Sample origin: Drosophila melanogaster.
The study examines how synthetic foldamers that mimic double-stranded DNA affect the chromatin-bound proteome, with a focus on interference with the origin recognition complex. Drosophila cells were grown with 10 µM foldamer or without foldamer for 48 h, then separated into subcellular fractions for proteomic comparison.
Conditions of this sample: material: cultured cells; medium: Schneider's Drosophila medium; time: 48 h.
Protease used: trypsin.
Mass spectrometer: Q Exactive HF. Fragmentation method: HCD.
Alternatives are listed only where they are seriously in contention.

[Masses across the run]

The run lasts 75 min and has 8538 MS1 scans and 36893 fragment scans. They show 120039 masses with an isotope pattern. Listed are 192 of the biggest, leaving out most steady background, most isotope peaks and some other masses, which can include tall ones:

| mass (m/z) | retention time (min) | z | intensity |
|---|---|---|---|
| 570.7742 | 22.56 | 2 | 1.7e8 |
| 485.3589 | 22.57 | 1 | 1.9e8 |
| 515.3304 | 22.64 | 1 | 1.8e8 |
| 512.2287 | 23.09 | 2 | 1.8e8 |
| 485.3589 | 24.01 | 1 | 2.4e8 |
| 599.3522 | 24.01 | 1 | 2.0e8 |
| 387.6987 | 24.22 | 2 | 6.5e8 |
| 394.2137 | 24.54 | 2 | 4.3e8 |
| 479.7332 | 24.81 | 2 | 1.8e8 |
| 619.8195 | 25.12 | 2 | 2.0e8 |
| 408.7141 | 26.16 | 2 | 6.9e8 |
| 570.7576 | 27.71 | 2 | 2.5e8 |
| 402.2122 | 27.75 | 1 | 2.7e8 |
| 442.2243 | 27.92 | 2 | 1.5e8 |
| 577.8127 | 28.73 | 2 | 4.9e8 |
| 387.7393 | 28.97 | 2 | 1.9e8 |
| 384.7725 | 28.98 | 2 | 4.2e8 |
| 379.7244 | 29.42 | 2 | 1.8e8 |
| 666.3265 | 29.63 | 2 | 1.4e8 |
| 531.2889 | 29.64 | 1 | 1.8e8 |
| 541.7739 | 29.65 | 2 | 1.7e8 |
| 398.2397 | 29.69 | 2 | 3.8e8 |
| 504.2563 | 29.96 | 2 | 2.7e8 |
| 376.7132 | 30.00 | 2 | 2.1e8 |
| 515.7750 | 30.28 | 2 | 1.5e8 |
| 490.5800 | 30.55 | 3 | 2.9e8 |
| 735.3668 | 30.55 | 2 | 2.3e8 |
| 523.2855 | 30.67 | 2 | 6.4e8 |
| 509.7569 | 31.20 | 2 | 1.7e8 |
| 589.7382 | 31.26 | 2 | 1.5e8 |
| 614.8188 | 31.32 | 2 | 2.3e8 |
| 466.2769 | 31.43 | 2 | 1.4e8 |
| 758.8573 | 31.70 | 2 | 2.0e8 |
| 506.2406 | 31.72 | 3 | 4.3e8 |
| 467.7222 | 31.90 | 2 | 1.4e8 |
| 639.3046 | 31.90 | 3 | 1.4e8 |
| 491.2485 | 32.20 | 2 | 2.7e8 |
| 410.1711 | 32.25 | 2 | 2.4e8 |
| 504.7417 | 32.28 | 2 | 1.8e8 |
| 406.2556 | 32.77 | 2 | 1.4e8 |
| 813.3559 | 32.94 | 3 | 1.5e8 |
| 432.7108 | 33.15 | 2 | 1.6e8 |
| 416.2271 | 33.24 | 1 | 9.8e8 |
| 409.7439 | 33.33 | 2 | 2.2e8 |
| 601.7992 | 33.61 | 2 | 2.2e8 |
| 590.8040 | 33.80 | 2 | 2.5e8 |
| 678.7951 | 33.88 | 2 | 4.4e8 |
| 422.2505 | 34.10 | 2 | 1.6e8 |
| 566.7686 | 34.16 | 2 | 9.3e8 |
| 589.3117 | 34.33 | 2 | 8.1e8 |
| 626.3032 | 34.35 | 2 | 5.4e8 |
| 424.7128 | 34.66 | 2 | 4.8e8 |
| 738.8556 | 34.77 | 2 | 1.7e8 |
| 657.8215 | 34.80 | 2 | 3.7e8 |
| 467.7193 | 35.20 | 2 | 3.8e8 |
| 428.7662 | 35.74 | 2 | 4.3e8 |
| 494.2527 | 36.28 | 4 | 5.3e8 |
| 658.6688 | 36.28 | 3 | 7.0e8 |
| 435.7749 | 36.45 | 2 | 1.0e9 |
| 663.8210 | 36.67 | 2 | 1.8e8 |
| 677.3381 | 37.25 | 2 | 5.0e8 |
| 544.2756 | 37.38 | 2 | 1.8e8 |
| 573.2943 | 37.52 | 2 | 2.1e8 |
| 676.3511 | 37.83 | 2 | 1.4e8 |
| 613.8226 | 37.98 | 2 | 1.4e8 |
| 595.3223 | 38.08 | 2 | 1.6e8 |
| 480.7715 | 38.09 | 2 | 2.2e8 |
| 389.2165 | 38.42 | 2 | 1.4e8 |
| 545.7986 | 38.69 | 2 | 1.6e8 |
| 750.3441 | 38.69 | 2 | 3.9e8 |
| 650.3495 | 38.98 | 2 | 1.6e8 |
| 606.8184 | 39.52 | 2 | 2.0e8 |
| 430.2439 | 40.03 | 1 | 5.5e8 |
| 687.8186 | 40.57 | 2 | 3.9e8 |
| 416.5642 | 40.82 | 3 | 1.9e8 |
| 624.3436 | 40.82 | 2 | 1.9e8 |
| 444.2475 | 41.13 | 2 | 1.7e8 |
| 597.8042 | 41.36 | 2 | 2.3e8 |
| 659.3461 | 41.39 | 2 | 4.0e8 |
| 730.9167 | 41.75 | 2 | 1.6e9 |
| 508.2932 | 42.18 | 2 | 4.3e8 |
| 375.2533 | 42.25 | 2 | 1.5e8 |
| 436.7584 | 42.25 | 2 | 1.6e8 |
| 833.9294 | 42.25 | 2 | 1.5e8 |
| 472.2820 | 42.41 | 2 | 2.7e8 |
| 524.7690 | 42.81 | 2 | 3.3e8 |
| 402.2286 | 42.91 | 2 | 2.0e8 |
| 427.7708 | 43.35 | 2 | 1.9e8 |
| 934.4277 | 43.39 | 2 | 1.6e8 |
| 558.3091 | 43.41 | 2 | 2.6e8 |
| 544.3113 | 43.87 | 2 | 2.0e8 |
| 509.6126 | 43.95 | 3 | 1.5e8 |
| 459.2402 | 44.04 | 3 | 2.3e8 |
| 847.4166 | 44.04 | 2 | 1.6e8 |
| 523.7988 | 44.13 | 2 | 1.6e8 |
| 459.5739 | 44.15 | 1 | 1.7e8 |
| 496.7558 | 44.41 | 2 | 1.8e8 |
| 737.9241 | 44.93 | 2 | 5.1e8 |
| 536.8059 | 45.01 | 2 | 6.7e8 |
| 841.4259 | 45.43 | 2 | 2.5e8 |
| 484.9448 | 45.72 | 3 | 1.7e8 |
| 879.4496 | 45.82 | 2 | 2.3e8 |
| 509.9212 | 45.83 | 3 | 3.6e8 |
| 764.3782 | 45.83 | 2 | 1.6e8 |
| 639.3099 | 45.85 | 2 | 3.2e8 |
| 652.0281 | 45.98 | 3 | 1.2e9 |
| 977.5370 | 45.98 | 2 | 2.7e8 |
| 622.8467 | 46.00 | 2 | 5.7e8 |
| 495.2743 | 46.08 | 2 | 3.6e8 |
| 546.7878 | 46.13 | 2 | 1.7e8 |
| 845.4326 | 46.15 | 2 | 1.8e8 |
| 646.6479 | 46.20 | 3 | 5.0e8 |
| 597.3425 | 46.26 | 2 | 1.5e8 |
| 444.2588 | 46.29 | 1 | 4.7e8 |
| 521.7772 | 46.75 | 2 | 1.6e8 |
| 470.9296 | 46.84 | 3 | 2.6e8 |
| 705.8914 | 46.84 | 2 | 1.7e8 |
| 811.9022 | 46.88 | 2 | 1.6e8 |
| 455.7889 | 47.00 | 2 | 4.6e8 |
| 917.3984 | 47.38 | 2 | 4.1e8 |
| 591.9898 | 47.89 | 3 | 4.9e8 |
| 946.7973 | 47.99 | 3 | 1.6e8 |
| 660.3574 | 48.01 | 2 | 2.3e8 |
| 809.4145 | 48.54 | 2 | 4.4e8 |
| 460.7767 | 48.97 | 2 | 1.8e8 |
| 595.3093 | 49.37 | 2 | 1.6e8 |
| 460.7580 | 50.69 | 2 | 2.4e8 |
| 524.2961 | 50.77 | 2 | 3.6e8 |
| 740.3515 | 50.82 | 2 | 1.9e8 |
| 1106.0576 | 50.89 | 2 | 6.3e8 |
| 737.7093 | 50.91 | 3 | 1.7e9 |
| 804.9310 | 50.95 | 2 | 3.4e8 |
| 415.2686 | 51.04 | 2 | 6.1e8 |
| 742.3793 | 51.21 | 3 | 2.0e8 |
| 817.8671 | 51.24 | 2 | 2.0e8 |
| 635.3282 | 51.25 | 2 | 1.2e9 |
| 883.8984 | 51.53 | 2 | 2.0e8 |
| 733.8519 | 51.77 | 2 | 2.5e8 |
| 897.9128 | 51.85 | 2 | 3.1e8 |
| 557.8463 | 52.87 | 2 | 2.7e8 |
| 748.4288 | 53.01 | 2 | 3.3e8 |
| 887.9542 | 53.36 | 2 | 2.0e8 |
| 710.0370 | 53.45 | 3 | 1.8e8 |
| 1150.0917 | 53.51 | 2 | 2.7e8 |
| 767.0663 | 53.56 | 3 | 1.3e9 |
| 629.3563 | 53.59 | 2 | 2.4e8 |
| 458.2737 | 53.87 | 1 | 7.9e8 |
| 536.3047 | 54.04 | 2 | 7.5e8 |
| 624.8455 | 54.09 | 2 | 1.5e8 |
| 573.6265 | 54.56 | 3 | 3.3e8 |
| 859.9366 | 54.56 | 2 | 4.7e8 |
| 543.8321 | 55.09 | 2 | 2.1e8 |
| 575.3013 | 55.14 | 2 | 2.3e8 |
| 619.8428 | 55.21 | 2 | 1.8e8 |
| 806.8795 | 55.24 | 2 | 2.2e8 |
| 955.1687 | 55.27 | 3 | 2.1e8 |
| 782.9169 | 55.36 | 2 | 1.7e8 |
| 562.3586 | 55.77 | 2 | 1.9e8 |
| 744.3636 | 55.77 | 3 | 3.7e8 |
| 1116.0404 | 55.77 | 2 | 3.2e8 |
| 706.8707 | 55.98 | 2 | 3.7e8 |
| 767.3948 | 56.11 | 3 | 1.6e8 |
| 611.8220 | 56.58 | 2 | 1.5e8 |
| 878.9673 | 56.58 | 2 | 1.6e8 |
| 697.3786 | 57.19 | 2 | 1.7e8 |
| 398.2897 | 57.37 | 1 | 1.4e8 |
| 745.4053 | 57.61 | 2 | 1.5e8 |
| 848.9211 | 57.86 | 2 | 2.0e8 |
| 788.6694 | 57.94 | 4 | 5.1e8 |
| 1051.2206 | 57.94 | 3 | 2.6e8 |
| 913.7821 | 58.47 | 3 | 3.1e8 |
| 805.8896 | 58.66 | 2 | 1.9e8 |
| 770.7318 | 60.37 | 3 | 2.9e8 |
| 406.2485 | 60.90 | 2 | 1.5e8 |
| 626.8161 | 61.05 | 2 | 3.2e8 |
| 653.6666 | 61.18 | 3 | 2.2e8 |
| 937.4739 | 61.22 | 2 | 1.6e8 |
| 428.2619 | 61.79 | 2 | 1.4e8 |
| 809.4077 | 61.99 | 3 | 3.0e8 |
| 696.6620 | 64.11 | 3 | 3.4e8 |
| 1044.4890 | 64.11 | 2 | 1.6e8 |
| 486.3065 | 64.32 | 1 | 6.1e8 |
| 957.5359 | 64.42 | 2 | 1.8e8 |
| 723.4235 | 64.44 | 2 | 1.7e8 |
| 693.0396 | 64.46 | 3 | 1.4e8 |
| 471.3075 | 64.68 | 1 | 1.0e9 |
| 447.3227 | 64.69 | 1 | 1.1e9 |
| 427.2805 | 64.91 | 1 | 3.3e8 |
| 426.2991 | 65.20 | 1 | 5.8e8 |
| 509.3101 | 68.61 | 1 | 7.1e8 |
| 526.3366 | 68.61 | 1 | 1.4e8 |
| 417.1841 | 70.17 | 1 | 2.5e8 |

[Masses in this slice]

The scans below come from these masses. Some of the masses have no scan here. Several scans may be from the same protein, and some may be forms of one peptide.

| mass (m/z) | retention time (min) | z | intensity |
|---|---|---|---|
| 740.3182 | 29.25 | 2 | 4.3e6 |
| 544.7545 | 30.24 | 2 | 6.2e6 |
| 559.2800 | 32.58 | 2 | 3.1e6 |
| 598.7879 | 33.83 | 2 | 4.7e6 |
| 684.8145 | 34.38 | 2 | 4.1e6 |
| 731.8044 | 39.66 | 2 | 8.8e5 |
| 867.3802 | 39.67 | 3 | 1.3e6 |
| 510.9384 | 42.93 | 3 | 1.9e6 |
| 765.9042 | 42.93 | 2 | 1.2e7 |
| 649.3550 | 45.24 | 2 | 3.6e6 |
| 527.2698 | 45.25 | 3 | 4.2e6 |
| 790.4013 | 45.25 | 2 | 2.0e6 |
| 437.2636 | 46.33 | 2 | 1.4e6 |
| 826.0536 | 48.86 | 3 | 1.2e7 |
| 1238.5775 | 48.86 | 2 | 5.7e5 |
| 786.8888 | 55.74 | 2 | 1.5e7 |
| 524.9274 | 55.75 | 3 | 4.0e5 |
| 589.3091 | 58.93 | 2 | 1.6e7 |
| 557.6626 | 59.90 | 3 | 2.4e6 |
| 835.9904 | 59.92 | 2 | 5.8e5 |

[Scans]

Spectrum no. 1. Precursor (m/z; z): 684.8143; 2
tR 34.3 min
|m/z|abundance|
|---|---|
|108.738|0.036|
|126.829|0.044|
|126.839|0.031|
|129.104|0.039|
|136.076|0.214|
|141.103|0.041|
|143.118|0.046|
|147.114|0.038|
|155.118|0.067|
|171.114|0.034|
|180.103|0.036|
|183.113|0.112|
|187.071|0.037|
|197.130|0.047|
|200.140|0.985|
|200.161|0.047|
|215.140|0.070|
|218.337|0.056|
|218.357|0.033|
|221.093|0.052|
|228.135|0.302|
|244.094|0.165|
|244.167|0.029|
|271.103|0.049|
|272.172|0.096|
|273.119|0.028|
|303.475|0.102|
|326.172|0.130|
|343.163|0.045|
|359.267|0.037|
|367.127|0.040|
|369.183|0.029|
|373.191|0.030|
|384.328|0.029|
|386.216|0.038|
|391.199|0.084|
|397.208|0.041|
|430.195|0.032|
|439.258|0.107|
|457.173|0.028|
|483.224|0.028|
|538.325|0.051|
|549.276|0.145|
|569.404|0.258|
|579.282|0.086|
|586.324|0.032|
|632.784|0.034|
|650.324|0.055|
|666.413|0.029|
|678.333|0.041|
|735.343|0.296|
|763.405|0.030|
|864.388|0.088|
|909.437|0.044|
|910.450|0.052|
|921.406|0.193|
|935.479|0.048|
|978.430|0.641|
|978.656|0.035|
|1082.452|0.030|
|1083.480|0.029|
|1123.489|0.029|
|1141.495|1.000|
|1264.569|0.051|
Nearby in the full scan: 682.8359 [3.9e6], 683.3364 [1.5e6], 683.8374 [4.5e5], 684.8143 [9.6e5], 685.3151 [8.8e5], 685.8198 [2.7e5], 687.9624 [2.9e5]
Proposed peptide: NIYGGEGEYNPR
Estimated confidence: very strong, 99%
Not ruled out: nothing close
Protein: Glutathione S transferase E13, isoform A (GstE13, Q7JVI6)
What each peak is:
| m/z | ion |
|---|---|
| 1141.50 | y10+ |
| 200.14 | a2+ |
| 978.43 | y9+ |
| 228.14 | b2+ |
| 735.34 | y6+ |
| 136.08 | imm(Y) |
| 921.41 | y8+ |
| 244.09 | int. GGE |
| 549.28 | y4+ |
| 272.17 | y2+ |
| 864.39 | y7+ |
| 391.20 | b3+ |
| 221.09 | int. YG |
| 386.22 | y3+ |
| 187.07 | int. GE |
| 373.19 | b3-H2O+ |
| 1123.49 | y10-H2O+ |

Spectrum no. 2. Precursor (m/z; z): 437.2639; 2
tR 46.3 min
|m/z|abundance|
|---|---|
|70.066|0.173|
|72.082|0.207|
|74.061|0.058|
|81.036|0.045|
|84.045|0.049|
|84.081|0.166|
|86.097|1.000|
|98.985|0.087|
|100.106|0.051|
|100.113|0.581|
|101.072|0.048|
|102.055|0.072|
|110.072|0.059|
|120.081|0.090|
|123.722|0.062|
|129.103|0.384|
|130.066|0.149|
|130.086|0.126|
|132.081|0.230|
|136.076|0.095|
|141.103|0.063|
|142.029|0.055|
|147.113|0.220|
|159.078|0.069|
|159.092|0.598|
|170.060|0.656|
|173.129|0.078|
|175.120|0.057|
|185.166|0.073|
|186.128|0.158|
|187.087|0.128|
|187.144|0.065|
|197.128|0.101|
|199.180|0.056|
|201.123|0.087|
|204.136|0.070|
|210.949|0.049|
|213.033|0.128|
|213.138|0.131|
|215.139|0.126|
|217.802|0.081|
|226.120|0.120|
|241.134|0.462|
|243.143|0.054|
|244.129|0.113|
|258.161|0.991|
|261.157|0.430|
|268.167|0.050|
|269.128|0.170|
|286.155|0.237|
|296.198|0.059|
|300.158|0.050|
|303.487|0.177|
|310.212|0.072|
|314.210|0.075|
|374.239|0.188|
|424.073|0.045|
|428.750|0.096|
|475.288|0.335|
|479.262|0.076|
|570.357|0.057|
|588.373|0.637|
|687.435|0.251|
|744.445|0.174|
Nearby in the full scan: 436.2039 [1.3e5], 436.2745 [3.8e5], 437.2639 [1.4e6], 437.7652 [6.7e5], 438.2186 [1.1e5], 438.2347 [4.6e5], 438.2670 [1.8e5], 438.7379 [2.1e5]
Proposed peptide: WVITLNK
Estimated confidence: very strong, 99%
Not ruled out: nothing close
Protein: Eukaryotic translation initiation factor 4E1 (eIF4E1, P48598)
What each peak is:
| m/z | ion |
|---|---|
| 86.10 | imm(L/I) |
| 258.16 | a2+ |
| 588.37 | y5+ |
| 159.09 | imm(W) |
| 261.16 | y2+ |
| 129.10 | y1-H2O+ |
| 475.29 | y4+ |
| 687.44 | y6+ |
| 286.16 | b2+ |
| 147.11 | y1+ |
| 72.08 | imm(V) |
| 374.24 | y3+ |
| 84.08 | imm(K-NH3) |
| 215.14 | int. IT |
| 130.09 | y1-NH3+ |
| 244.13 | y2-NH3+ |
| 197.13 | int. IT-H2O |
| 428.75 | parent-NH3++ |
| 314.21 | int. VIT |
| 187.14 | int. IT-CO |
| 296.20 | int. VIT-H2O |
| 74.06 | imm(T) |
| 570.36 | y5-H2O+ |
| 243.14 | y2-H2O+ |

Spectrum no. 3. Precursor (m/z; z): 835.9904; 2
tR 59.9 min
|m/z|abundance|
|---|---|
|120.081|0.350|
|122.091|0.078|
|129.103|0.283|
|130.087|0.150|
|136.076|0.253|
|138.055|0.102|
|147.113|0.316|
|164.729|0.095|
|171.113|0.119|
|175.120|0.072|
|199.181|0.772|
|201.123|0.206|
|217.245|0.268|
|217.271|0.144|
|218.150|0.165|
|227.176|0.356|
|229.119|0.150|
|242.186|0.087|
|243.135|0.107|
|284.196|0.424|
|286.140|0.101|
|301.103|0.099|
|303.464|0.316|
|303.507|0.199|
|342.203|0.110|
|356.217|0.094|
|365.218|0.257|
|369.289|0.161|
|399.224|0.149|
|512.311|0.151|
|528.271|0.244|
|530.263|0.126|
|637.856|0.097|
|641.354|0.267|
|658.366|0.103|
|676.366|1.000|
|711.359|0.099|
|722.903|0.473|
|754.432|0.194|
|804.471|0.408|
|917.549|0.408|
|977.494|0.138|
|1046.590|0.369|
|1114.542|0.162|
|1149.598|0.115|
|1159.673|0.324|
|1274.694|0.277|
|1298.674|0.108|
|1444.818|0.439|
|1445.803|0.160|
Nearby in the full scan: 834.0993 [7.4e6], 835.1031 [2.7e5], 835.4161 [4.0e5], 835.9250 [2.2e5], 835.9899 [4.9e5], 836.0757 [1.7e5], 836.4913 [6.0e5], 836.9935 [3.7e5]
Proposed peptide: LIGLDLELKPVDFAK
Estimated confidence: very strong, 99%
Not ruled out: nothing close
Protein: Glutathione S transferase E13, isoform A (GstE13, Q7JVI6)
What each peak is:
| m/z | ion |
|---|---|
| 676.37 | y6+ |
| 199.18 | a2+ |
| 722.90 | y13++ |
| 1444.82 | y13+ |
| 284.20 | b3+ |
| 804.47 | y7+ |
| 917.55 | y8+ |
| 1046.59 | y9+ |
| 227.18 | b2+ |
| 120.08 | imm(F) |
| 1159.67 | y10+ |
| 147.11 | y1+ |
| 129.10 | y1-H2O+ |
| 1274.69 | y11+ |
| 365.22 | y3+ |
| 201.12 | y2-NH3+ |
| 754.43 | b7+ |
| 218.15 | y2+ |
| 512.31 | b5+ |
| 130.09 | y1-NH3+ |
| 229.12 | int. LD |
| 399.22 | int. IGLD |
| 530.26 | int. PVDFA |
| 171.11 | int. IG |
| 342.20 | int. LDL |
| 243.14 | int. LE |
| 658.37 | y6-H2O+ |
| 286.14 | int. GLD |
| 637.86 | y11++ |
| 356.22 | int. LEL |
| 242.19 | int. LK |

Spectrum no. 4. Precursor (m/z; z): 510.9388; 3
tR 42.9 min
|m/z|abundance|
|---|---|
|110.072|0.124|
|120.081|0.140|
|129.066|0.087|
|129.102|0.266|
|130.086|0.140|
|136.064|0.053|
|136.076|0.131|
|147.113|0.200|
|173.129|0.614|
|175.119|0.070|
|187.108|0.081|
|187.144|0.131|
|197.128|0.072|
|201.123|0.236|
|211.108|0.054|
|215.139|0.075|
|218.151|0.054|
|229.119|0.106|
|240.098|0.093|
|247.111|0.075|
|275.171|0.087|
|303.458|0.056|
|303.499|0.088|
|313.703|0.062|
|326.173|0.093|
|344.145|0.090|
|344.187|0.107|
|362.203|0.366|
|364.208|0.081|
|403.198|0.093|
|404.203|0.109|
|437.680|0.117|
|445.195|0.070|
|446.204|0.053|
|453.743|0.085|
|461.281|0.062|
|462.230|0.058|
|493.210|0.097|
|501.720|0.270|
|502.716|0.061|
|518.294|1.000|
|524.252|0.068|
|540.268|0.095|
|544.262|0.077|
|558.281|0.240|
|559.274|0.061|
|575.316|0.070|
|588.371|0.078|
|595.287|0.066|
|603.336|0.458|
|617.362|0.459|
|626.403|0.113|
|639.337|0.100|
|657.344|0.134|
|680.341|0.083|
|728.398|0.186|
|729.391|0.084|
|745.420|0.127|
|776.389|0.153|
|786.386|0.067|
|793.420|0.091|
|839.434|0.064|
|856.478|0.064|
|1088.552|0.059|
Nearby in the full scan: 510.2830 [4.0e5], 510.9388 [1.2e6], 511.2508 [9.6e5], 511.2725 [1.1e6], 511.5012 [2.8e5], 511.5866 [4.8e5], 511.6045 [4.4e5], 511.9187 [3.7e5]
Proposed peptide: LTEVDVEQVGVSGAK
Estimated confidence: very strong, 99%
Not ruled out: nothing close
Protein: EF-hand domain-containing protein D2 homolog (Swip-1, Q9VJ26)
What each peak is:
| m/z | ion |
|---|---|
| 518.29 | y6+ |
| 617.36 | y7+ |
| 362.20 | y4+ |
| 129.10 | y1-H2O+ |
| 558.28 | b5+ |
| 201.12 | y2-NH3+ |
| 147.11 | y1+ |
| 728.40 | y8-NH3+ |
| 130.09 | y1-NH3+ |
| 657.34 | b6+ |
| 187.14 | a2+ |
| 745.42 | y8+ |
| 229.12 | int. EV |
| 639.34 | b6-H2O+ |
| 540.27 | b5-H2O+ |
| 326.17 | b3-H2O+ |
| 344.15 | int. EVD |
| 275.17 | y3+ |
| 129.07 | int. GA |
| 187.11 | int. VS |
| 364.21 | y8-H2O++ |
| 215.14 | b2+ |
| 197.13 | b2-H2O+ |
| 445.20 | int. TEVD |
| 786.39 | b7+ |
| 1088.55 | y11+ |
| 218.15 | y2+ |
| 211.11 | int. EV-H2O |

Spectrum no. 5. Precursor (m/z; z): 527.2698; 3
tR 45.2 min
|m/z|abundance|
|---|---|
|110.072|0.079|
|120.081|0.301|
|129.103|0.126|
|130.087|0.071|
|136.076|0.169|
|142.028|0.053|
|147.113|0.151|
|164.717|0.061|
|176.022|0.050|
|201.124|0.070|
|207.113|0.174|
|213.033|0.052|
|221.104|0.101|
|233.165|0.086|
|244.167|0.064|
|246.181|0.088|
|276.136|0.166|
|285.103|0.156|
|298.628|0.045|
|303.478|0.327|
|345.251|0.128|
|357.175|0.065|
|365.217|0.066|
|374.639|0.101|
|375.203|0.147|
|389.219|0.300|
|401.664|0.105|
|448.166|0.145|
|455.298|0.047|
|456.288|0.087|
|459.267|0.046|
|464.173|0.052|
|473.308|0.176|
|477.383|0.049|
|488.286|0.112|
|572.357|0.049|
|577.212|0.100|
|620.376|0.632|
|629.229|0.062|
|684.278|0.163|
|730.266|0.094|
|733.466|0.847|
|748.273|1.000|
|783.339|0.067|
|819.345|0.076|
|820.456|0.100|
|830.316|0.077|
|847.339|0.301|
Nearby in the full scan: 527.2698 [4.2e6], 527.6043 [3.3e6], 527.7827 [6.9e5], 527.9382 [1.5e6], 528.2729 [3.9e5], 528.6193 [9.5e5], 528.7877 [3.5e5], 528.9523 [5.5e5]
Proposed peptide: M(ox)HYENGVLFQVVK
Estimated confidence: very strong, 99%
Not ruled out: nothing close
Protein: Glutathione S transferase E13, isoform A (GstE13, Q7JVI6)
What each peak is:
| m/z | ion |
|---|---|
| 748.27 | b6+ |
| 733.47 | y6+ |
| 620.38 | y5+ |
| 847.34 | b7+ |
| 120.08 | imm(F) |
| 389.22 | int. LFQ |
| 473.31 | y4+ |
| 136.08 | imm(Y) |
| 276.14 | int. FQ |
| 684.28 | b6-CH4SO+ |
| 285.10 | b2+ |
| 147.11 | y1+ |
| 375.20 | int. FQV |
| 448.17 | b3+ |
| 345.25 | y3+ |
| 129.10 | y1-H2O+ |
| 488.29 | int. VLFQ |
| 374.64 | b6++ |
| 221.10 | b2-CH4SO+ |
| 577.21 | b4+ |
| 730.27 | b6-H2O+ |
| 246.18 | y2+ |
| 456.29 | y4-NH3+ |
| 110.07 | imm(H) |
| 830.32 | b7-NH3+ |
| 819.35 | a7+ |
| 130.09 | y1-NH3+ |
| 783.34 | b7-CH4SO+ |
| 455.30 | y4-H2O+ |

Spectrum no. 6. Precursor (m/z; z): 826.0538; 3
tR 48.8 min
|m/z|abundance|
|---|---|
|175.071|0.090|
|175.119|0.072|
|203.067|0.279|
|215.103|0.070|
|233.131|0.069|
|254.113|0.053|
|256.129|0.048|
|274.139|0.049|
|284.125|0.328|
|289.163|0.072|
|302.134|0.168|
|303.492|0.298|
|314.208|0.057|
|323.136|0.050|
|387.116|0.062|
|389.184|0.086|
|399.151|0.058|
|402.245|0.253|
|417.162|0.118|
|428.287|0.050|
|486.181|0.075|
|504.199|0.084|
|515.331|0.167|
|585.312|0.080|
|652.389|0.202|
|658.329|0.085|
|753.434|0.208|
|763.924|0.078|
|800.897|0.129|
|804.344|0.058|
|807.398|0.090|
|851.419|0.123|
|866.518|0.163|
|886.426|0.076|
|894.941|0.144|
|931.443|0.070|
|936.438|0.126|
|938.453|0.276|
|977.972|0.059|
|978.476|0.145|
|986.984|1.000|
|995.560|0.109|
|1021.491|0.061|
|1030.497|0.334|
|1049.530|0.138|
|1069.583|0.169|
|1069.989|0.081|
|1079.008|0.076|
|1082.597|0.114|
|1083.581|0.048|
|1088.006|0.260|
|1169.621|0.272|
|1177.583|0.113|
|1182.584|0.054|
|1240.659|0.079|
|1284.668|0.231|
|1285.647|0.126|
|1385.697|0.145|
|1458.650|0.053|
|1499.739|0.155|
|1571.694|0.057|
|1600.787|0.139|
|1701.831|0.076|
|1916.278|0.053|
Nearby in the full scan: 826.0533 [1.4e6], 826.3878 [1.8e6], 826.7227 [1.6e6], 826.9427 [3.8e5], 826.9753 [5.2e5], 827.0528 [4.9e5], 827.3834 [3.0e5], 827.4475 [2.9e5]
Proposed peptide: DSVDSPSSTTNTDSSELTHILNR
Estimated confidence: very strong, 99%
Not ruled out: nothing close
Protein: EF-hand domain-containing protein D2 homolog (Swip-1, Q9VJ26)
What each peak is:
| m/z | ion |
|---|---|
| 986.98 | y18++ |
| 1030.50 | y19++ |
| 284.13 | b3-H2O+ |
| 203.07 | b2+ |
| 938.45 | y17++ |
| 1169.62 | y10+ |
| 1088.01 | y20++ |
| 402.25 | y3+ |
| 1284.67 | y11+ |
| 753.43 | y6+ |
| 652.39 | y5+ |
| 302.13 | b3+ |
| 515.33 | y4+ |
| 866.52 | y7+ |
| 1499.74 | y13+ |
| 978.48 | y18-NH3++ |
| 1385.70 | y12+ |
| 894.94 | y16++ |
| 1600.79 | y14+ |
| 800.90 | y14++ |
| 851.42 | y15++ |
| 417.16 | b4+ |
| 1082.60 | y9+ |
| 995.56 | y8+ |
| 175.07 | a2+ |
| 504.20 | b5+ |
| 585.31 | y10++ |
| 1079.01 | y20-H2O++ |
| 1701.83 | y15+ |
| 886.43 | y16-NH3++ |
| 486.18 | b5-H2O+ |
| 175.12 | y1+ |
| 289.16 | y2+ |
| 215.10 | int. VD |
| 1021.49 | y19-H2O++ |
| 977.97 | y18-H2O++ |
| 399.15 | b4-H2O+ |
| 274.14 | a3+ |

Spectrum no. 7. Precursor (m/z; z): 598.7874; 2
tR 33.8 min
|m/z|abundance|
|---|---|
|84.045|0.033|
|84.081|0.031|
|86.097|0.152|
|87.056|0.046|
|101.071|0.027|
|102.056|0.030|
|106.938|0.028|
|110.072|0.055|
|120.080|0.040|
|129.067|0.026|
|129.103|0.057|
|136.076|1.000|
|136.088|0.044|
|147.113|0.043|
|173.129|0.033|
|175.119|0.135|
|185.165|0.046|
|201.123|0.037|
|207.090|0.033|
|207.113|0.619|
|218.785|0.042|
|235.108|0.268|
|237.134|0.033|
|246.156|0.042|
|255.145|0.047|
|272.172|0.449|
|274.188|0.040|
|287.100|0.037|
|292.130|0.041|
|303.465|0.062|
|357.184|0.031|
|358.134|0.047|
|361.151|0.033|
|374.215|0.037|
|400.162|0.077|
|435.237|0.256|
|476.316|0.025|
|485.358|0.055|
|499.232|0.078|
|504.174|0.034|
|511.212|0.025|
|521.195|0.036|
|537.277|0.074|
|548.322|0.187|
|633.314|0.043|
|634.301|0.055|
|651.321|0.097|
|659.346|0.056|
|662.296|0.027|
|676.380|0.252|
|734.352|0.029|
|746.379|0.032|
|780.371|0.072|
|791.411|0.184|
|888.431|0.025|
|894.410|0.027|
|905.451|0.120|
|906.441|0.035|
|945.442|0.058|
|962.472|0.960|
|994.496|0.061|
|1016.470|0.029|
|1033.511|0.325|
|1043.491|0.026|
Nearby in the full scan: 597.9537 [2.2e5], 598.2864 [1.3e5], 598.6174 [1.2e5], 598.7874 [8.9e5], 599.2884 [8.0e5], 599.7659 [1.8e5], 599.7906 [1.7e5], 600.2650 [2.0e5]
Proposed peptide: YAGNDQLYPR
Estimated confidence: very strong, 99%
Not ruled out: nothing close
Protein: Glutathione S transferase E13, isoform A (GstE13, Q7JVI6)
What each peak is:
| m/z | ion |
|---|---|
| 136.08 | imm(Y) |
| 962.47 | y8+ |
| 207.11 | a2+ |
| 272.17 | y2+ |
| 1033.51 | y9+ |
| 235.11 | b2+ |
| 435.24 | y3+ |
| 676.38 | y5+ |
| 548.32 | y4+ |
| 791.41 | y6+ |
| 86.10 | imm(L/I) |
| 175.12 | y1+ |
| 905.45 | y7+ |
| 945.44 | y8-NH3+ |
| 255.15 | y2-NH3+ |
| 358.13 | int. NDQ |
| 87.06 | imm(N) |
| 292.13 | b3+ |
| 287.10 | int. GND |
| 504.17 | b5-NH3+ |
| 84.05 | imm(Q-NH3) |
| 101.07 | imm(Q) |
| 129.07 | int. AG |
| 888.43 | y7-NH3+ |

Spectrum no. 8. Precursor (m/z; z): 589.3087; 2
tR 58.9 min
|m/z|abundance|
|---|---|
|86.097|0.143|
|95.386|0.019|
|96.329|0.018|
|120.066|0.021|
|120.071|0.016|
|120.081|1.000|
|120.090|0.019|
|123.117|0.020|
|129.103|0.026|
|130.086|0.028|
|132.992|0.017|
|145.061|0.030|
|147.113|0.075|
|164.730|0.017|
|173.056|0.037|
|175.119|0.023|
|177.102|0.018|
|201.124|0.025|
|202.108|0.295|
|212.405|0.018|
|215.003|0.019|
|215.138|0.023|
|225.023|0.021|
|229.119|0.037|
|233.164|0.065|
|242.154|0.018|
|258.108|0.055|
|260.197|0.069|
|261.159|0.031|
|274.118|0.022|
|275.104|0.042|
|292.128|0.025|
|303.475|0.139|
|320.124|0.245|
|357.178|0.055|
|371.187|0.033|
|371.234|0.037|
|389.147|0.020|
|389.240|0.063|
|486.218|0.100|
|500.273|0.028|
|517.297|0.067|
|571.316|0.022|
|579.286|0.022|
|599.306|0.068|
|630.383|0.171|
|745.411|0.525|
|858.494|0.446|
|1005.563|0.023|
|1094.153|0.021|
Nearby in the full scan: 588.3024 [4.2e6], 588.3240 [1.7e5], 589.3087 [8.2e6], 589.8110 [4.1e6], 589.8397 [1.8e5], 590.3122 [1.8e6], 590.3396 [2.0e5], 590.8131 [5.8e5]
Proposed peptide: DGFLDLQELK
Estimated confidence: very strong, 99%
Not ruled out: nothing close
Protein: EF-hand domain-containing protein D2 homolog (Swip-1, Q9VJ26)
What each peak is:
| m/z | ion |
|---|---|
| 120.08 | imm(F) |
| 745.41 | y6+ |
| 858.49 | y7+ |
| 320.12 | b3+ |
| 630.38 | y5+ |
| 86.10 | imm(L/I) |
| 486.22 | int. DLQE |
| 147.11 | y1+ |
| 260.20 | y2+ |
| 517.30 | y4+ |
| 233.16 | int. FL-CO |
| 389.24 | y3+ |
| 258.11 | int. QE |
| 357.18 | int. DLQ |
| 173.06 | b2+ |
| 229.12 | int. LD |
| 261.16 | int. FL |
| 145.06 | a2+ |
| 500.27 | y4-NH3+ |
| 130.09 | y1-NH3+ |
| 129.10 | y1-H2O+ |
| 292.13 | a3+ |
| 201.12 | int. LD-CO |
| 1005.56 | y8+ |

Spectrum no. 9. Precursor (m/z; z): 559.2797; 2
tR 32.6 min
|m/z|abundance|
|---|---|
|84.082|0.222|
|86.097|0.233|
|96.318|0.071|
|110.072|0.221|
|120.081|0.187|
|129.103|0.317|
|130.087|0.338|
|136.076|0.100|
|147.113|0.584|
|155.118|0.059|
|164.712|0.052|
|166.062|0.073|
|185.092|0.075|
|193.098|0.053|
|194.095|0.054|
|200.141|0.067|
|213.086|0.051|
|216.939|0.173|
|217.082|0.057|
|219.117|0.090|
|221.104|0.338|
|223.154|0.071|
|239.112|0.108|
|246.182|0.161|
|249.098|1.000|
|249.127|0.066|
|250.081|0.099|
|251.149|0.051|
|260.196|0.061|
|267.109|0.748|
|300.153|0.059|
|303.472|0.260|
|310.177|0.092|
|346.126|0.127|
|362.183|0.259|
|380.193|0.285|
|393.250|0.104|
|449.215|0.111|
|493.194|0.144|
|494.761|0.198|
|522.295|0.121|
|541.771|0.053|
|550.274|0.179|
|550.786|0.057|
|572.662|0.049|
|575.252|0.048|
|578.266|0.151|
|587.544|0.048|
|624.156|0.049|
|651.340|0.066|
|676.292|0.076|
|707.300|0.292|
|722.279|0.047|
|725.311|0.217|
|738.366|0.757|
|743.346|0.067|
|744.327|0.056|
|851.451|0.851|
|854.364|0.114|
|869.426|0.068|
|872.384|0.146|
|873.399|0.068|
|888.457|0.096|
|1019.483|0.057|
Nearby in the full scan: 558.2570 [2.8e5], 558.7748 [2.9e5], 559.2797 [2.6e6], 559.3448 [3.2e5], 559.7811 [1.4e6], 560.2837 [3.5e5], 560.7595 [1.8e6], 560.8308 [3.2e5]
Proposed peptide: EHLSEEFVK
Estimated confidence: very strong, 99%
Not ruled out: nothing close
Protein: Glutathione S transferase E13, isoform A (GstE13, Q7JVI6)
What each peak is:
| m/z | ion |
|---|---|
| 249.10 | b2-H2O+ |
| 851.45 | y7+ |
| 738.37 | y6+ |
| 267.11 | b2+ |
| 147.11 | y1+ |
| 130.09 | y1-NH3+ |
| 129.10 | y1-H2O+ |
| 707.30 | b6-H2O+ |
| 380.19 | b3+ |
| 362.18 | b3-H2O+ |
| 86.10 | imm(L/I) |
| 84.08 | imm(K-NH3) |
| 110.07 | imm(H) |
| 725.31 | b6+ |
| 494.76 | y8++ |
| 120.08 | imm(F) |
| 550.27 | parent-H2O++ |
| 246.18 | y2+ |
| 578.27 | b5-H2O+ |
| 872.38 | b7+ |
| 493.19 | int. SEEF |
| 346.13 | int. SEE |
| 522.30 | y4+ |
| 854.36 | b7-H2O+ |
| 449.22 | b4-H2O+ |
| 239.11 | a2+ |
| 393.25 | y3+ |
| 223.15 | int. HL-CO |
| 651.34 | y5+ |
| 217.08 | int. SE |
| 251.15 | int. HL |

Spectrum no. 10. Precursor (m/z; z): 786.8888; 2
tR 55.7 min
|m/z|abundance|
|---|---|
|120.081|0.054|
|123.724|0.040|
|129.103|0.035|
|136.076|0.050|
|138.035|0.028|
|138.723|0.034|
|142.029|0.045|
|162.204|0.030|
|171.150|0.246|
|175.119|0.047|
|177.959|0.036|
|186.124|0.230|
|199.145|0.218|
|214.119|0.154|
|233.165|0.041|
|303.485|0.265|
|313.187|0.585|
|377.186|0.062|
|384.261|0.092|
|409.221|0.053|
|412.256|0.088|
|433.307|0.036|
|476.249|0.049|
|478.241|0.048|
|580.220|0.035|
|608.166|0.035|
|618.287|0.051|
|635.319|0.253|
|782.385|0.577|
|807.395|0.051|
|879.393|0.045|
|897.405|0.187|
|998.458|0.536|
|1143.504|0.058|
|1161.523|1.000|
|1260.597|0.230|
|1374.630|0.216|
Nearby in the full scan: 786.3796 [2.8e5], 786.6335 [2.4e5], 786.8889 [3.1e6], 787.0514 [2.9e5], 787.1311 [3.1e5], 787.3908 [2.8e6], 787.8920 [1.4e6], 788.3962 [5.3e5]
Proposed peptide: VVNVYTDFPEFSR
Estimated confidence: very strong, 99%
Not ruled out: nothing close
Protein: EF-hand domain-containing protein D2 homolog (Swip-1, Q9VJ26)
What each peak is:
| m/z | ion |
|---|---|
| 1161.52 | y9+ |
| 313.19 | b3+ |
| 782.39 | y6+ |
| 998.46 | y8+ |
| 635.32 | y5+ |
| 171.15 | a2+ |
| 1260.60 | y10+ |
| 186.12 | int. VN-CO |
| 199.15 | b2+ |
| 1374.63 | y11+ |
| 897.41 | y7+ |
| 214.12 | int. VN |
| 384.26 | a4+ |
| 412.26 | b4+ |
| 377.19 | int. NVY |
| 1143.50 | y9-H2O+ |
| 120.08 | imm(F) |
| 409.22 | y3+ |
| 618.29 | y5-NH3+ |
| 136.08 | imm(Y) |
| 476.25 | int. VNVY |
| 175.12 | y1+ |
| 879.39 | y7-H2O+ |

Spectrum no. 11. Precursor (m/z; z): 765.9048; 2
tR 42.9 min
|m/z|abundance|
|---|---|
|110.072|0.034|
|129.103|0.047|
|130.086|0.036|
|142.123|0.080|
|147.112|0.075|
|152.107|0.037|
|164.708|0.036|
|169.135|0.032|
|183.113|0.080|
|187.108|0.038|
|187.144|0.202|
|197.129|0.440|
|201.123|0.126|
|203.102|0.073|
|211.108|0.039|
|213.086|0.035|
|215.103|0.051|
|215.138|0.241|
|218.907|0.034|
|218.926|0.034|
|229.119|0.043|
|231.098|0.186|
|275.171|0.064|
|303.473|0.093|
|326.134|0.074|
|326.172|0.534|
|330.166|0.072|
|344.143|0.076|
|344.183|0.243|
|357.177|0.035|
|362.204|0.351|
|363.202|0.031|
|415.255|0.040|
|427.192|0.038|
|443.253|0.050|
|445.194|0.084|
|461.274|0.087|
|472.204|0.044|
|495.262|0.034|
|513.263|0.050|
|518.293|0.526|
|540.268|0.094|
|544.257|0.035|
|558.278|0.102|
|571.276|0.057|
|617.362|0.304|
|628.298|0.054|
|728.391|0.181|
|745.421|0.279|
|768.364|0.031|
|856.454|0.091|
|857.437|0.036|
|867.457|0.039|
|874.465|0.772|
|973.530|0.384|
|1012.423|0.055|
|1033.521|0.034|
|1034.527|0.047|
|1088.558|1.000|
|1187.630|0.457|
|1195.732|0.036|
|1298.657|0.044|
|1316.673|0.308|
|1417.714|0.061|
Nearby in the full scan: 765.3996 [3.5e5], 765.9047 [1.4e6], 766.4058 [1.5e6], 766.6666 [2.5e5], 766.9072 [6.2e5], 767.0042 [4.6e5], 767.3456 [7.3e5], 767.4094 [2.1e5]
Same neutral mass as scan 4, in a different charge state and at about the same time. Shared peaks include that scan's b5+, y1+, y3+, y4+, y6+, y7+, y8+ and y11+.
Proposed peptide: LTEVDVEQVGVSGAK
Estimated confidence: very strong, 99%
Not ruled out: nothing close
Protein: EF-hand domain-containing protein D2 homolog (Swip-1, Q9VJ26)
What each peak is:
| m/z | ion |
|---|---|
| 1088.56 | y11+ |
| 874.47 | y9+ |
| 326.17 | b3-H2O+ |
| 518.29 | y6+ |
| 1187.63 | y12+ |
| 197.13 | b2-H2O+ |
| 973.53 | y10+ |
| 362.20 | y4+ |
| 1316.67 | y13+ |
| 617.36 | y7+ |
| 745.42 | y8+ |
| 344.18 | b3+ |
| 215.14 | b2+ |
| 187.14 | a2+ |
| 231.10 | int. TE |
| 728.39 | y8-NH3+ |
| 201.12 | y2-NH3+ |
| 558.28 | b5+ |
| 540.27 | b5-H2O+ |
| 856.45 | y9-H2O+ |
| 461.27 | y5+ |
| 445.19 | int. TEVD |
| 344.14 | int. EVD |
| 147.11 | y1+ |
| 326.13 | int. EVD-H2O |
| 203.10 | int. TE-CO |
| 330.17 | int. TEV |
| 275.17 | y3+ |
| 1417.71 | y14+ |
| 215.10 | int. VD |
| 443.25 | b4+ |
| 129.10 | y1-H2O+ |
| 472.20 | int. DVEQ |
| 1298.66 | y13-H2O+ |
| 229.12 | int. EV |
| 415.26 | a4+ |
| 211.11 | int. EV-H2O |
| 187.11 | int. VS |
| 857.44 | y9-NH3+ |
| 130.09 | y1-NH3+ |
| 357.18 | int. VEQ |
| 213.09 | int. TE-H2O |

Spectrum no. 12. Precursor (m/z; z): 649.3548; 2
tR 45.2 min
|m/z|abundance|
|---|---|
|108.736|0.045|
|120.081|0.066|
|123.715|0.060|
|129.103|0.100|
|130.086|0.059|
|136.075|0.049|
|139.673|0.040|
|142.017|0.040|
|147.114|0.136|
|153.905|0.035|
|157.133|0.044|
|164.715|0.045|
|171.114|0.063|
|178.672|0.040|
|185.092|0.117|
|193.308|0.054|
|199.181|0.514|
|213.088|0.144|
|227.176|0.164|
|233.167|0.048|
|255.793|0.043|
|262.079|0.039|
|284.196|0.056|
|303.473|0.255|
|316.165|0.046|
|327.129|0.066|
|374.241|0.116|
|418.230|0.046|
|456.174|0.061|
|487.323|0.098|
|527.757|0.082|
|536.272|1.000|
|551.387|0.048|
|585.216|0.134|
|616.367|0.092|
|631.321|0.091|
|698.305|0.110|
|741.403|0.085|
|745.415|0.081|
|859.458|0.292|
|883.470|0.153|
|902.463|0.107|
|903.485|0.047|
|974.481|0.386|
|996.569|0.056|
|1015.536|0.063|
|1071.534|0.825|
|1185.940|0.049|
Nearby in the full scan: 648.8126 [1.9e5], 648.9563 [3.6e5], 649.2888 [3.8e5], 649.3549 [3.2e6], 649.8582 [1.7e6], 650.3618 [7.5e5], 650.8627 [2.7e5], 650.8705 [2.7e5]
Proposed peptide: LLPDNEEINLK
Estimated confidence: very strong, 99%
Not ruled out: nothing close
Protein: Glutathione S transferase E13, isoform A (GstE13, Q7JVI6)
What each peak is:
| m/z | ion |
|---|---|
| 536.27 | y9++ |
| 1071.53 | y9+ |
| 199.18 | a2+ |
| 974.48 | y8+ |
| 859.46 | y7+ |
| 227.18 | b2+ |
| 213.09 | int. PD |
| 147.11 | y1+ |
| 585.22 | int. PDNEE |
| 185.09 | int. PD-CO |
| 374.24 | y3+ |
| 698.31 | int. PDNEEI |
| 129.10 | y1-H2O+ |
| 487.32 | y4+ |
| 616.37 | y5+ |
| 527.76 | y9-NH3++ |
| 745.42 | y6+ |
| 327.13 | int. PDN |
| 456.17 | int. PDNE |
| 130.09 | y1-NH3+ |

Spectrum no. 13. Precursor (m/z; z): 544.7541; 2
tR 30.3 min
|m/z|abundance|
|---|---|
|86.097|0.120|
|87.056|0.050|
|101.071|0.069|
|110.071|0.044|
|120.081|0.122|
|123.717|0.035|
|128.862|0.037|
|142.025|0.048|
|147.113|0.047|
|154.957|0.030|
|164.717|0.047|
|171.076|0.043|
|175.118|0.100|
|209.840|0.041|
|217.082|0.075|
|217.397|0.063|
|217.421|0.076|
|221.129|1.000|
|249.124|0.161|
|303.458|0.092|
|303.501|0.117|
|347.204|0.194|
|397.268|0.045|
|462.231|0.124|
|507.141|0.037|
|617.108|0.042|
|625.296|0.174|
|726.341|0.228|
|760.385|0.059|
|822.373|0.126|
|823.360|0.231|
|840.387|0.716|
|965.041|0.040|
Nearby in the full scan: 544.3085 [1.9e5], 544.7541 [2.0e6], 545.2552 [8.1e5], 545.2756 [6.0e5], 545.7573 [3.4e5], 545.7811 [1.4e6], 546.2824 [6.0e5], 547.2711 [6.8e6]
Proposed peptide: TFNTYDTAR
Estimated confidence: very strong, 99%
Not ruled out: nothing close
Protein: EF-hand domain-containing protein D2 homolog (Swip-1, Q9VJ26)
What each peak is:
| m/z | ion |
|---|---|
| 221.13 | a2+ |
| 840.39 | y7+ |
| 823.36 | y7-NH3+ |
| 726.34 | y6+ |
| 347.20 | y3+ |
| 625.30 | y5+ |
| 249.12 | b2+ |
| 822.37 | y7-H2O+ |
| 462.23 | y4+ |
| 120.08 | imm(F) |
| 175.12 | y1+ |
| 217.08 | int. DT |
| 87.06 | imm(N) |

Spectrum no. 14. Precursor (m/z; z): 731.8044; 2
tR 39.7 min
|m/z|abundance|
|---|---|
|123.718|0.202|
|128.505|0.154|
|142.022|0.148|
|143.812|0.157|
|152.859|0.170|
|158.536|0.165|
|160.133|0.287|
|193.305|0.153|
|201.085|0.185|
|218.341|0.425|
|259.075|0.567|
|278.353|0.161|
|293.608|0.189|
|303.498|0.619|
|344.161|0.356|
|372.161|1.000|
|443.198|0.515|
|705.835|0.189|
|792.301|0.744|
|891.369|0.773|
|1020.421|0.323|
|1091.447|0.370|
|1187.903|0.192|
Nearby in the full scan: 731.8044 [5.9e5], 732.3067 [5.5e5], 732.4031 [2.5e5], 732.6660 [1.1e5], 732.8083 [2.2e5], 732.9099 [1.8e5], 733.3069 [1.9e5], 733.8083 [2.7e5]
Proposed peptide: (pyro)-QM(ox)IAEVDEDNDGK
Estimated confidence: strong, 90%
Not ruled out: nothing close
Protein: EF-hand domain-containing protein D2 homolog (Swip-1, Q9VJ26)
What each peak is:
| m/z | ion |
|---|---|
| 372.16 | b3+ |
| 891.37 | y8+ |
| 792.30 | y7+ |
| 259.08 | b2+ |
| 443.20 | b4+ |
| 1091.45 | y10+ |
| 344.16 | a3+ |
| 1020.42 | y9+ |
| 201.09 | int. AE |

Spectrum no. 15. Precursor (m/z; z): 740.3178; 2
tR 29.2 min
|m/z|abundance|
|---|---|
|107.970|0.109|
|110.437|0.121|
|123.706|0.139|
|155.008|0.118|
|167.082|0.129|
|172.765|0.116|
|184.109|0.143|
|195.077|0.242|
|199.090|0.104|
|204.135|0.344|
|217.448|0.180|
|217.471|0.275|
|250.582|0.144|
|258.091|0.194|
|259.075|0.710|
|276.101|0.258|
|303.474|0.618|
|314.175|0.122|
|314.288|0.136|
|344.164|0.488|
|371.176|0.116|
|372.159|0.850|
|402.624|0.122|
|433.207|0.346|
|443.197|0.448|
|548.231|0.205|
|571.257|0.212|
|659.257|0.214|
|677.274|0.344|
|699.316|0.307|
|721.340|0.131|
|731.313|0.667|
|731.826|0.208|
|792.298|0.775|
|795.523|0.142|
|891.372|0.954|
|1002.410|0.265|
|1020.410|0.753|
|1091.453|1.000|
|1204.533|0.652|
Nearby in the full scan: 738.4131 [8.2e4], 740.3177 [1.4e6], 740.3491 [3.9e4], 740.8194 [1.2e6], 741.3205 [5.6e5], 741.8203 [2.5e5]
Against scan 14, the neutral mass is about 17.03 Da heavier. Recurring here: that scan's y7+, y8+, y9+ and y10+. Moved by the same mass: scan 14's b2+ to 276.10.
Proposed peptide: QM(ox)IAEVDEDNDGK
Estimated confidence: very strong, 99%
Not ruled out: nothing close
Protein: EF-hand domain-containing protein D2 homolog (Swip-1, Q9VJ26)
What each peak is:
| m/z | ion |
|---|---|
| 1091.45 | y10+ |
| 891.37 | y8+ |
| 372.16 | b3-NH3+ |
| 792.30 | y7+ |
| 1020.41 | y9+ |
| 259.08 | b2-NH3+ |
| 731.31 | parent-H2O++ |
| 1204.53 | y11+ |
| 443.20 | b4-NH3+ |
| 433.21 | y4+ |
| 677.27 | y6+ |
| 204.14 | y2+ |
| 1002.41 | y9-H2O+ |
| 276.10 | b2+ |
| 659.26 | y6-H2O+ |
| 571.26 | b5-H2O+ |
| 548.23 | y5+ |
| 258.09 | b2-H2O+ |
| 371.18 | b3-H2O+ |

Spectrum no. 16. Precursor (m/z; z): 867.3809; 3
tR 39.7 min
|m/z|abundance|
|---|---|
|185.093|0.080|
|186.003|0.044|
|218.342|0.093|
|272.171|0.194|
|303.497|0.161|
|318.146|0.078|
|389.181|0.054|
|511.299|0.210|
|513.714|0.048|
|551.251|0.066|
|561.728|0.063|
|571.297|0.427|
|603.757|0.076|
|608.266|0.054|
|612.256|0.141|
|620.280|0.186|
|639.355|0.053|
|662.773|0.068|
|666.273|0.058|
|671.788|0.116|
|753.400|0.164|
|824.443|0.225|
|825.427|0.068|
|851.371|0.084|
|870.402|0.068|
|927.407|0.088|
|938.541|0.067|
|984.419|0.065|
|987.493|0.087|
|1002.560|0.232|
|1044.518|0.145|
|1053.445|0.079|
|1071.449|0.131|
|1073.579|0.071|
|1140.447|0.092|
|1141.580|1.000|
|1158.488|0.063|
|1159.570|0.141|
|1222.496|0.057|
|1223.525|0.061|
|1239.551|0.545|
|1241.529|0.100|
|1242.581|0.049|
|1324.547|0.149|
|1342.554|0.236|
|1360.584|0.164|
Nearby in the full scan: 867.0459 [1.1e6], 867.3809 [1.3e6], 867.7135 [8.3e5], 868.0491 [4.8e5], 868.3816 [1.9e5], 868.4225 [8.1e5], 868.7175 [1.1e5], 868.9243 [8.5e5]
Proposed peptide: no confident match

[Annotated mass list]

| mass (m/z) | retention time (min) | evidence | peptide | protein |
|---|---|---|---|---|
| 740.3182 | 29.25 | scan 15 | QM(ox)IAEVDEDNDGK | Swip-1 |
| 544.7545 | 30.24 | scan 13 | TFNTYDTAR | Swip-1 |
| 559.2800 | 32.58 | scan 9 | EHLSEEFVK | GstE13 |
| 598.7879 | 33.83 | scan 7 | YAGNDQLYPR | GstE13 |
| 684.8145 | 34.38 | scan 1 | NIYGGEGEYNPR | GstE13 |
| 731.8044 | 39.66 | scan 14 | (pyro)-QM(ox)IAEVDEDNDGK | Swip-1 |
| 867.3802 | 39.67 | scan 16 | unlabelled | - |
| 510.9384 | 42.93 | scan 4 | LTEVDVEQVGVSGAK | Swip-1 |
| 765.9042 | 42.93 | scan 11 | LTEVDVEQVGVSGAK | Swip-1 |
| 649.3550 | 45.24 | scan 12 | LLPDNEEINLK | GstE13 |
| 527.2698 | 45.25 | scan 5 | M(ox)HYENGVLFQVVK | GstE13 |
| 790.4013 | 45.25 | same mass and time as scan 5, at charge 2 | M(ox)HYENGVLFQVVK | GstE13 |
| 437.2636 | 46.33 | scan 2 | WVITLNK | eIF4E1 |
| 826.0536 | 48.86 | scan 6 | DSVDSPSSTTNTDSSELTHILNR | Swip-1 |
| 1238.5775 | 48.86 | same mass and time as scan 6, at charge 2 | DSVDSPSSTTNTDSSELTHILNR | Swip-1 |
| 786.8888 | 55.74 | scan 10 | VVNVYTDFPEFSR | Swip-1 |
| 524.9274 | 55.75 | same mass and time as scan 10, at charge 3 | VVNVYTDFPEFSR | Swip-1 |
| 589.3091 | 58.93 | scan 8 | DGFLDLQELK | Swip-1 |
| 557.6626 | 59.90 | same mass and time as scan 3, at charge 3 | LIGLDLELKPVDFAK | GstE13 |
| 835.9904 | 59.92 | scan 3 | LIGLDLELKPVDFAK | GstE13 |

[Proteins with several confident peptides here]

- Scans 1, 3, 5, 7, 9 and 12: 6 peptides of Glutathione S transferase E13, isoform A (GstE13, Q7JVI6). These scans cover residues 24-38, 40-48, 80-89, 101-113, 119-130 and 195-205 of its 226 residues.
- Scans 4, 6, 8, 10, 11, 13, 14 and 15: 6 peptides of EF-hand domain-containing protein D2 homolog (Swip-1, Q9VJ26). These scans cover residues 14-36, 56-68, 77-95, 112-124 and 154-168 of its 217 residues.